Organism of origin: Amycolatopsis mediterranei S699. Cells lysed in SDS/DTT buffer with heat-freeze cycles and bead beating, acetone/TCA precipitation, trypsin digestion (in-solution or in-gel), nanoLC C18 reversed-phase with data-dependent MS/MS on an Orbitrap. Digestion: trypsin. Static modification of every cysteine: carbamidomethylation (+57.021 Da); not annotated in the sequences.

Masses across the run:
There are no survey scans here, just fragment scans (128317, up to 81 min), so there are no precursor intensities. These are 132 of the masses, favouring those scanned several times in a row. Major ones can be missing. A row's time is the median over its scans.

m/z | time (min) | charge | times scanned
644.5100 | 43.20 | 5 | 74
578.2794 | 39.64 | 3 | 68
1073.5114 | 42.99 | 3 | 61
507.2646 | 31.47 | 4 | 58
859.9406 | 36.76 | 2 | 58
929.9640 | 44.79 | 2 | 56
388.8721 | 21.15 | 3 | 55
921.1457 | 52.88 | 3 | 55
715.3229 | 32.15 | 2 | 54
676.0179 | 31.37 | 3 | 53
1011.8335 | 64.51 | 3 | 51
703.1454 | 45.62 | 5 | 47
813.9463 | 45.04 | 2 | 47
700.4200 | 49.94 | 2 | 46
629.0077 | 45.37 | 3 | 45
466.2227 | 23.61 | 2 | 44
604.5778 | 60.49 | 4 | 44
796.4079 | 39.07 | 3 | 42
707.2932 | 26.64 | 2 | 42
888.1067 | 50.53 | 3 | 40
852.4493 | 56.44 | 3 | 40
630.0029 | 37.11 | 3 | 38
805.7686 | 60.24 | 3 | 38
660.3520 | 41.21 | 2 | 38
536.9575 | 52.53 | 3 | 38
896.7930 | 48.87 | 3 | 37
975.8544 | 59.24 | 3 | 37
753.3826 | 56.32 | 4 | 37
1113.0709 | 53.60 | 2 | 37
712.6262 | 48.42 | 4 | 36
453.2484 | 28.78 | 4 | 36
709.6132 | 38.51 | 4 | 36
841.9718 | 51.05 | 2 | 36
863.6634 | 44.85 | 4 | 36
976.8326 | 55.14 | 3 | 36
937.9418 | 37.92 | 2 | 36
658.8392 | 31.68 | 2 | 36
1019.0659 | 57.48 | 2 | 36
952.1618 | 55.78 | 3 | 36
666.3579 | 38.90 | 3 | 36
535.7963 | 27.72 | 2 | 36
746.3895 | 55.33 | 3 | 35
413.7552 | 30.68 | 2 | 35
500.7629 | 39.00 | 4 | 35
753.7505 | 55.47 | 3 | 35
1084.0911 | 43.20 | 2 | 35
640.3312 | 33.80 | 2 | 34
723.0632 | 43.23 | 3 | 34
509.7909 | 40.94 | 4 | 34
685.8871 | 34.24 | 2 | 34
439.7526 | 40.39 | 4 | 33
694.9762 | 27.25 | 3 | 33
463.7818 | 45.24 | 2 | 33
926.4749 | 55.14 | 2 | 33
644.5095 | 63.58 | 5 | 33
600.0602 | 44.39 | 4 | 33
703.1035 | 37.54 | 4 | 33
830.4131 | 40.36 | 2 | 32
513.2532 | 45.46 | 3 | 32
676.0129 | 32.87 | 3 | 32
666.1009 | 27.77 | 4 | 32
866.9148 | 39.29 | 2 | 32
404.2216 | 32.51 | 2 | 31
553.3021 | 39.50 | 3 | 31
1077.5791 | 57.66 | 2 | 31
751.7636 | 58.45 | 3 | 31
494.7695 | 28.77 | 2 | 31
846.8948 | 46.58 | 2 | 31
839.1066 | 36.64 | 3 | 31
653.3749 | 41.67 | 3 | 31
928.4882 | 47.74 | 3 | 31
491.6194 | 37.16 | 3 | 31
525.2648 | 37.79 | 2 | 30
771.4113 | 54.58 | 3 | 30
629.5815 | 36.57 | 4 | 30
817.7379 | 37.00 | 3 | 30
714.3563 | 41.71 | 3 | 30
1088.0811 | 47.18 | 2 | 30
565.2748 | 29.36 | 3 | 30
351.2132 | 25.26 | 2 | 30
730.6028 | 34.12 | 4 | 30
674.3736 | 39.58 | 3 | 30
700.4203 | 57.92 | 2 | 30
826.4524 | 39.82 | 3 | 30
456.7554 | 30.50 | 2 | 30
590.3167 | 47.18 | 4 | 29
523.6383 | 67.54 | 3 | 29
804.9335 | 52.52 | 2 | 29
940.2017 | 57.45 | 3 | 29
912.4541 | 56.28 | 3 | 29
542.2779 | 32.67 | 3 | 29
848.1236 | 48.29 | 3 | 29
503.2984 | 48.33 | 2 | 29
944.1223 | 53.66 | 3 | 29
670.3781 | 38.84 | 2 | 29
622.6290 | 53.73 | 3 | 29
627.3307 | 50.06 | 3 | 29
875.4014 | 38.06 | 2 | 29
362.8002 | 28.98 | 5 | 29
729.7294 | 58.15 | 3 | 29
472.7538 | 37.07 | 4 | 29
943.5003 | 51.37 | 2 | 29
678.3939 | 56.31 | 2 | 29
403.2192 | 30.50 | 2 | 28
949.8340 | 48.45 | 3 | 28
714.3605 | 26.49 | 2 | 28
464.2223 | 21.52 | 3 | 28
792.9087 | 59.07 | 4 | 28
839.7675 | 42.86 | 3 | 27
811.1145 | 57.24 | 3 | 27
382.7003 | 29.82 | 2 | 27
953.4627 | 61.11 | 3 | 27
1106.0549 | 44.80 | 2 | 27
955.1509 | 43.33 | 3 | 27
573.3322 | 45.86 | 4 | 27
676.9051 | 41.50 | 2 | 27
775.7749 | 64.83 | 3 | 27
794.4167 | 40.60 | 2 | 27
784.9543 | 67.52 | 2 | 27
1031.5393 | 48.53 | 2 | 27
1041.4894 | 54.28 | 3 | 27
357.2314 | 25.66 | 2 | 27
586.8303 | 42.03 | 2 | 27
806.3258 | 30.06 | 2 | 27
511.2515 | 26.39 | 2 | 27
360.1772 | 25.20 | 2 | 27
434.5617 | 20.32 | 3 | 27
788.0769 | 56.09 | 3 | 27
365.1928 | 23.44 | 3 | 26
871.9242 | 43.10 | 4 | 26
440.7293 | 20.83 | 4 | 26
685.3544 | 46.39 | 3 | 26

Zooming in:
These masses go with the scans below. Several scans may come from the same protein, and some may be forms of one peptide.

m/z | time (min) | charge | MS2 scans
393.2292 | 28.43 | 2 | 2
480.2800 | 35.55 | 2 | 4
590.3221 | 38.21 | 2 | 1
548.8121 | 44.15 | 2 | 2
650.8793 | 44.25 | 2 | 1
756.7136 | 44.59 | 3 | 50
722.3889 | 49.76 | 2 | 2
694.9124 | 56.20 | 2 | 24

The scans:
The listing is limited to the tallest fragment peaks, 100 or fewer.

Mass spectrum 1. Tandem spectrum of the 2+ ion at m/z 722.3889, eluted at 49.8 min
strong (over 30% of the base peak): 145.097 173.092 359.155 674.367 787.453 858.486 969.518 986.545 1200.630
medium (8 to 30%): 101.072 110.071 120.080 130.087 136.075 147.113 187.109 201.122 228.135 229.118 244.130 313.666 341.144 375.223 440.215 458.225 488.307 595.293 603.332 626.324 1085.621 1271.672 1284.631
Candidate: TAADVQALADLVEK
How sure: 99%
From: GntR family transcriptional regulator (RAM_19750, A0A9R0NXG0)
Assigned peaks: Imm-Q at 101.072, y1-NH3 at 130.087, a2 at 145.097, y1 at 147.113, b2 at 173.092, int DL-CO at 201.122, int VQ at 228.135, int DL at 229.118, b3 at 244.130, b4-H2O at 341.144, b4 at 359.155, y3 at 375.223, b5-H2O at 440.215, b5 at 458.225, y4 at 488.307, y5 at 603.332, y6 at 674.367, y7 at 787.453, y8 at 858.486, y9-NH3 at 969.518, y9 at 986.545, y10 at 1085.621, y11 at 1200.630, y12 at 1271.672

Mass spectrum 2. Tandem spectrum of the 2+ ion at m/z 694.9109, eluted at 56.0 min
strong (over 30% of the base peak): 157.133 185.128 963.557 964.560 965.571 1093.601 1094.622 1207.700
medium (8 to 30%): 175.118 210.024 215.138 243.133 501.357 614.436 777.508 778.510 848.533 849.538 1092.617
Candidate: unidentified

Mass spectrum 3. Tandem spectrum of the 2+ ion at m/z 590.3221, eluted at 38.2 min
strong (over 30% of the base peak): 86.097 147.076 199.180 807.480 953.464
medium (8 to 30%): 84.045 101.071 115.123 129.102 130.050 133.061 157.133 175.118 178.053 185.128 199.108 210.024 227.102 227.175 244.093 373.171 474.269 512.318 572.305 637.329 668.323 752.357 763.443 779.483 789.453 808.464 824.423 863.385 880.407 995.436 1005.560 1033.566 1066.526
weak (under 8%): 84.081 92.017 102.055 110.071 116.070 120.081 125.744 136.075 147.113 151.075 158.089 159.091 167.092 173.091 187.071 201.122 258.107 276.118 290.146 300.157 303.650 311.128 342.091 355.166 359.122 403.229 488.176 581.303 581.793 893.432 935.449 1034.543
Candidate: LLERPPTPEQ
How sure: 99%
From: Lrp/AsnC family transcriptional regulator (RAM_02785, A0A9R0NR12)
Assigned peaks: Imm-E-H2O at 84.045, Imm-L/I at 86.097, Imm-Q at 101.071, Imm-E at 102.055, y1-NH3 at 130.050, y1 at 147.076, int PT at 199.108, a2 at 199.180, int PE at 227.102, b2 at 227.175, y2-H2O at 258.107, y2 at 276.118, y3 at 373.171, b4 at 512.318, y6 at 668.323, b7-H2O at 789.453, y7 at 824.423, y8-H2O at 935.449, y8 at 953.464, b9 at 1033.566
Another precursor seems to contribute: LADQDYALDR, charge 2, m/z 590.29; its peaks: y1 at 175.118, b2 at 185.128, y2 at 290.146, b3 at 300.157, y3 at 403.229, y4 at 474.269, y5 at 637.329, y6 at 752.357, y8 at 995.436

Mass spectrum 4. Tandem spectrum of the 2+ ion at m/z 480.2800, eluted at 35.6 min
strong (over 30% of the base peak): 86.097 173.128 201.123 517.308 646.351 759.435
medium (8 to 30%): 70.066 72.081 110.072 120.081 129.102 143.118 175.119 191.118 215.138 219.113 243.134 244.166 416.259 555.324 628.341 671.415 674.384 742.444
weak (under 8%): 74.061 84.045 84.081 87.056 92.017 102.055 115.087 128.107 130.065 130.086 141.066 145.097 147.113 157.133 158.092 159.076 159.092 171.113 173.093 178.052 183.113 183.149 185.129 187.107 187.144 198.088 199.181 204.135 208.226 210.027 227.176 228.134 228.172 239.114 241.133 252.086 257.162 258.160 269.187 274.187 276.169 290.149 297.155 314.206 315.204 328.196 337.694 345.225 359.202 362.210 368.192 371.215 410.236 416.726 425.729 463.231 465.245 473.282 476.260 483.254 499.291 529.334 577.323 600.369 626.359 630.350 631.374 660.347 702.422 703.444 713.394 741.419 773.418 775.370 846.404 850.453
Candidate: SLLETAAVR
How sure: 99%
From: GntR family transcriptional regulator (RAM_19750, A0A9R0NXG0)
Assigned peaks: Imm-V at 72.081, Imm-T at 74.061, Imm-E-H2O at 84.045, Imm-L/I at 86.097, Imm-E at 102.055, int AV-CO at 143.118, int TA-CO at 145.097, y1-NH3 at 158.092, int AV at 171.113, int TA at 173.093, a2 at 173.128, y1 at 175.119, b2-H2O at 183.113, int LL-CO at 199.181, b2 at 201.123, int LE-CO at 215.138, int LL at 227.176, int LE at 243.134, y2-NH3 at 257.162, y2 at 274.187, b3 at 314.206, y3-NH3 at 328.196, y3 at 345.225, y7-H2O++ at 371.215, y4 at 416.259, y5 at 517.308, y6-H2O at 628.341, y6 at 646.351, y7-H2O at 741.419, y7 at 759.435
Another precursor seems to contribute: AFAAALTAPK, charge 2, m/z 480.78; its peaks: y1 at 147.113, b2 at 219.113, y2 at 244.166, b3 at 290.149, y3 at 315.204, y5 at 529.334, y6 at 600.369, y8 at 742.444

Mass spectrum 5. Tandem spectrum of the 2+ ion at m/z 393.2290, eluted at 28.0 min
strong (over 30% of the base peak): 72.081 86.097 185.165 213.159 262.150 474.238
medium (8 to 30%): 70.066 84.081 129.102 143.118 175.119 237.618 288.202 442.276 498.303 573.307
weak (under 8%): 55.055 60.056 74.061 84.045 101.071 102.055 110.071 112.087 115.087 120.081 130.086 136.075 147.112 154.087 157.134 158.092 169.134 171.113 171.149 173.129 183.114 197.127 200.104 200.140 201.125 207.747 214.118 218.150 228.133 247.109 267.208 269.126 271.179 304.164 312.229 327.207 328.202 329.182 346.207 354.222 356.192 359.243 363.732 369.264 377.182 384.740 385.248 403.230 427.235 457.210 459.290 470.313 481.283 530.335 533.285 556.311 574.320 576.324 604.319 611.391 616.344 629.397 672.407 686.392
Candidate: VLVPDSR
How sure: 99%
From: GntR family transcriptional regulator (RAM_19750, A0A9R0NXG0)
Assigned peaks: Imm-P at 70.066, Imm-V at 72.081, Imm-L/I at 86.097, Imm-R-NH3 at 112.087, y1-NH3 at 158.092, int VP-CO at 169.134, y1 at 175.119, a2 at 185.165, int VP at 197.127, b2 at 213.159, y4++ at 237.618, y2 at 262.150, b3 at 312.229, y3 at 377.182, y4-NH3 at 457.210, y4 at 474.238, y5 at 573.307, y6 at 686.392

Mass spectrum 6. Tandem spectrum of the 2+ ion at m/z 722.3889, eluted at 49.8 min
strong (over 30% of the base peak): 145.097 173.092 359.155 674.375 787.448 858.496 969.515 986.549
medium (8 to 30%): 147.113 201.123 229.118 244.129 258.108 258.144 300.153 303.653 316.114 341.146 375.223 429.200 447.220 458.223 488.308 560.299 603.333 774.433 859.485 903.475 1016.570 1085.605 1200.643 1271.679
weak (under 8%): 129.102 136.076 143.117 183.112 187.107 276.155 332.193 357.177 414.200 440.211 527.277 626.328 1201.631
The same precursor as scan 1 and at about the same time. The peaks in common include that scan's y5, y6, y7, y8, y9, y10, y11 and y12.
Candidate: TAADVQALADLVEK
How sure: 99%
From: GntR family transcriptional regulator (RAM_19750, A0A9R0NXG0)
Assigned peaks: y1-H2O at 129.102, a2 at 145.097, y1 at 147.113, b2 at 173.092, int DL-CO at 201.123, int DL at 229.118, b3 at 244.129, int AAD at 258.108, y2-H2O at 258.144, y2 at 276.155, int LAD at 300.153, b4-H2O at 341.146, int AADV at 357.177, b4 at 359.155, y3 at 375.223, int ADVQ at 414.200, b5-H2O at 440.211, b5 at 458.223, y4 at 488.308, y5 at 603.333, y6 at 674.375, y7 at 787.448, y8 at 858.496, y9-NH3 at 969.515, y9 at 986.549, y10 at 1085.605, y11 at 1200.643, y12 at 1271.679

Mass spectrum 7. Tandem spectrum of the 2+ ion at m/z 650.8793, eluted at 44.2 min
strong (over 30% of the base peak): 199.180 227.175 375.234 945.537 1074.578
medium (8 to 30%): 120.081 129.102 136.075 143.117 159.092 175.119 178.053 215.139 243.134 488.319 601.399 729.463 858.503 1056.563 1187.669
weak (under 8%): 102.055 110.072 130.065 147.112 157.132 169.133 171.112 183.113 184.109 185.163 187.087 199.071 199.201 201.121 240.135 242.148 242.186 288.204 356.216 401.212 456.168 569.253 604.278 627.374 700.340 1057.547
Candidate: ILESEQLISIR
How sure: 99%
From: GntR family transcriptional regulator (RAM_19750, A0A9R0NXG0)
Assigned peaks: Imm-E at 102.055, y1 at 175.119, int IS-H2O at 183.113, a2 at 199.180, int IS at 201.121, int LE-CO at 215.139, b2 at 227.175, int QL at 242.148, int LE at 243.134, y2 at 288.204, b3 at 356.216, y3 at 375.234, y4 at 488.319, y5 at 601.399, y6 at 729.463, y7 at 858.503, y8 at 945.537, y9-H2O at 1056.563, y9-NH3 at 1057.547, y9 at 1074.578, y10 at 1187.669

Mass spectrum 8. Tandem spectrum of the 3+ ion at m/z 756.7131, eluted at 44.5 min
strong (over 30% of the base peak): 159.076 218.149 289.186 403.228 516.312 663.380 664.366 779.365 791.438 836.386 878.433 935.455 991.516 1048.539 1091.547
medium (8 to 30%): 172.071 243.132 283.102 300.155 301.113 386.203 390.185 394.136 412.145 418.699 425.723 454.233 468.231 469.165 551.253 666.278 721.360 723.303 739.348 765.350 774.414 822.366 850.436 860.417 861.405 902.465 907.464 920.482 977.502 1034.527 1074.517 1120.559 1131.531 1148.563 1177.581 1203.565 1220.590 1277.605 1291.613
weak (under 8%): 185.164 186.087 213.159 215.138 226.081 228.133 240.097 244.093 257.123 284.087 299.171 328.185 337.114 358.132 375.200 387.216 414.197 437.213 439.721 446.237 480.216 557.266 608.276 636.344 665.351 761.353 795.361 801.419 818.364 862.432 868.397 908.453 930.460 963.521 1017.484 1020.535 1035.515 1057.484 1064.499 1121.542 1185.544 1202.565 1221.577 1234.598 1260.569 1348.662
Candidate: none found

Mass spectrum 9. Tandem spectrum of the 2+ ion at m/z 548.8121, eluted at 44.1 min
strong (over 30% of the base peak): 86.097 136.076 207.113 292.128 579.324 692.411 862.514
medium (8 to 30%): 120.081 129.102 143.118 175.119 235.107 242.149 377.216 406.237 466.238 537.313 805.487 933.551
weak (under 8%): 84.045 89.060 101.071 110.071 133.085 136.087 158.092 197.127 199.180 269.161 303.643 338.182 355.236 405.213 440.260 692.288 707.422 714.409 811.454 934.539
Candidate: YAGLLLQYR
How sure: 99%
From: GntR family transcriptional regulator (RAM_19750, A0A9R0NXG0)
Assigned peaks: Imm-Q-NH3 at 84.045, Imm-L/I at 86.097, Imm-Q at 101.071, Imm-Y at 136.076, y1-NH3 at 158.092, y1 at 175.119, a2 at 207.113, b2 at 235.107, int LQ at 242.149, b3 at 292.128, y2 at 338.182, int LLQ at 355.236, a4 at 377.216, b4 at 405.213, y3 at 466.238, y4 at 579.324, y5 at 692.411, y6 at 805.487, y7 at 862.514, y8 at 933.551

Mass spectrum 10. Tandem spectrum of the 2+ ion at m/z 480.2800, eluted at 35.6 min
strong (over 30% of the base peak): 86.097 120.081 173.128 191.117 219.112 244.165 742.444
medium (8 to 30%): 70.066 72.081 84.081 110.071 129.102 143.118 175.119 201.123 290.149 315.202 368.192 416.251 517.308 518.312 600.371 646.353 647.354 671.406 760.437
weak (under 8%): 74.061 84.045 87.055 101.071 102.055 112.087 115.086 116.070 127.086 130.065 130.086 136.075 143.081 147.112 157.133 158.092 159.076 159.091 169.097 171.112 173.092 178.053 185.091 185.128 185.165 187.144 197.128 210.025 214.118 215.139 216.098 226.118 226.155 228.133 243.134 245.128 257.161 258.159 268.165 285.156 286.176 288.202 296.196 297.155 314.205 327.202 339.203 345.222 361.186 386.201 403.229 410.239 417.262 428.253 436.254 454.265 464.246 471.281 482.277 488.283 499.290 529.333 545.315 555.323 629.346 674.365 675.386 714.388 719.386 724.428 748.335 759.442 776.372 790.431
Same precursor as scan 4 and at about the same time. Recurring here: that scan's b2, b3, y1, y3, y5, y6 and y7.
Candidate: SLLETAAVR
How sure: 95%
From: GntR family transcriptional regulator (RAM_19750, A0A9R0NXG0)
Assigned peaks: Imm-V at 72.081, Imm-T at 74.061, Imm-E-H2O at 84.045, Imm-L/I at 86.097, Imm-E at 102.055, Imm-R-NH3 at 112.087, y1-NH3 at 158.092, a2 at 173.128, y1 at 175.119, b2 at 201.123, y2-NH3 at 257.161, b3-H2O at 296.196, b3 at 314.205, y3 at 345.222, y8-NH3++ at 428.253, precursor-H2O++ at 471.281, y5-H2O at 499.290, y5 at 517.308, y6 at 646.353, y7 at 759.442
Another precursor seems to contribute: AFAAALTAPK, charge 2, m/z 480.78; its peaks: y1 at 147.112, b2 at 219.112, y2 at 244.165, b3 at 290.149, y3 at 315.202, b4 at 361.186, y4 at 416.251, y5 at 529.333, y6 at 600.371, y7 at 671.406, y8 at 742.444

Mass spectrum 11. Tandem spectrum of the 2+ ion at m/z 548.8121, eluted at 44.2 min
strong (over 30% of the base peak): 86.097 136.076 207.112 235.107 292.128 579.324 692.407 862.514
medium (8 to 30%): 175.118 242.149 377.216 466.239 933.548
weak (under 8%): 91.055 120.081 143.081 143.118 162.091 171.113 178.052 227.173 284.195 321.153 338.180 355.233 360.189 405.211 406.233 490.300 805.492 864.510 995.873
The same precursor as scan 9 and at about the same time. Shared peaks include that scan's y1, y2, y3, y4, y5, y6, y7 and y8.
Candidate: YAGLLLQYR
How sure: 99%
From: GntR family transcriptional regulator (RAM_19750, A0A9R0NXG0)
Assigned peaks: Imm-L/I at 86.097, Imm-Y at 136.076, int GL-CO at 143.118, int GL at 171.113, y1 at 175.118, a2 at 207.112, int LL at 227.173, b2 at 235.107, int LQ at 242.149, int GLL at 284.195, b3 at 292.128, y2-NH3 at 321.153, y2 at 338.180, int LLQ at 355.233, a4 at 377.216, b4 at 405.211, y3 at 466.239, y4 at 579.324, y5 at 692.407, y6 at 805.492, y7 at 862.514, y8 at 933.548

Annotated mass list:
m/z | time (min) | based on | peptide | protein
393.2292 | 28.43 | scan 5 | VLVPDSR | GntR family transcriptional regulator (A0A9R0NXG0)
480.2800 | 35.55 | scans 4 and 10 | SLLETAAVR | GntR family transcriptional regulator (A0A9R0NXG0)
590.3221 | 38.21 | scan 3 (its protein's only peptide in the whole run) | LLERPPTPEQ | Lrp/AsnC family transcriptional regulator (A0A9R0NR12) (rests on one peptide)
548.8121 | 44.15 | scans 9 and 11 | YAGLLLQYR | GntR family transcriptional regulator (A0A9R0NXG0)
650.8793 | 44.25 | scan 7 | ILESEQLISIR | GntR family transcriptional regulator (A0A9R0NXG0)
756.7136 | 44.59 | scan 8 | unlabelled | -
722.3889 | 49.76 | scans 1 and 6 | TAADVQALADLVEK | GntR family transcriptional regulator (A0A9R0NXG0)
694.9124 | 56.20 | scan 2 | unlabelled | -

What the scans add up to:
- Scans 1, 4, 5, 6, 7, 9, 10 and 11: 5 peptides of GntR family transcriptional regulator (RAM_19750, A0A9R0NXG0). These scans cover residues 61-71, 80-86, 91-99, 111-119 and 126-139 of its 251 residues.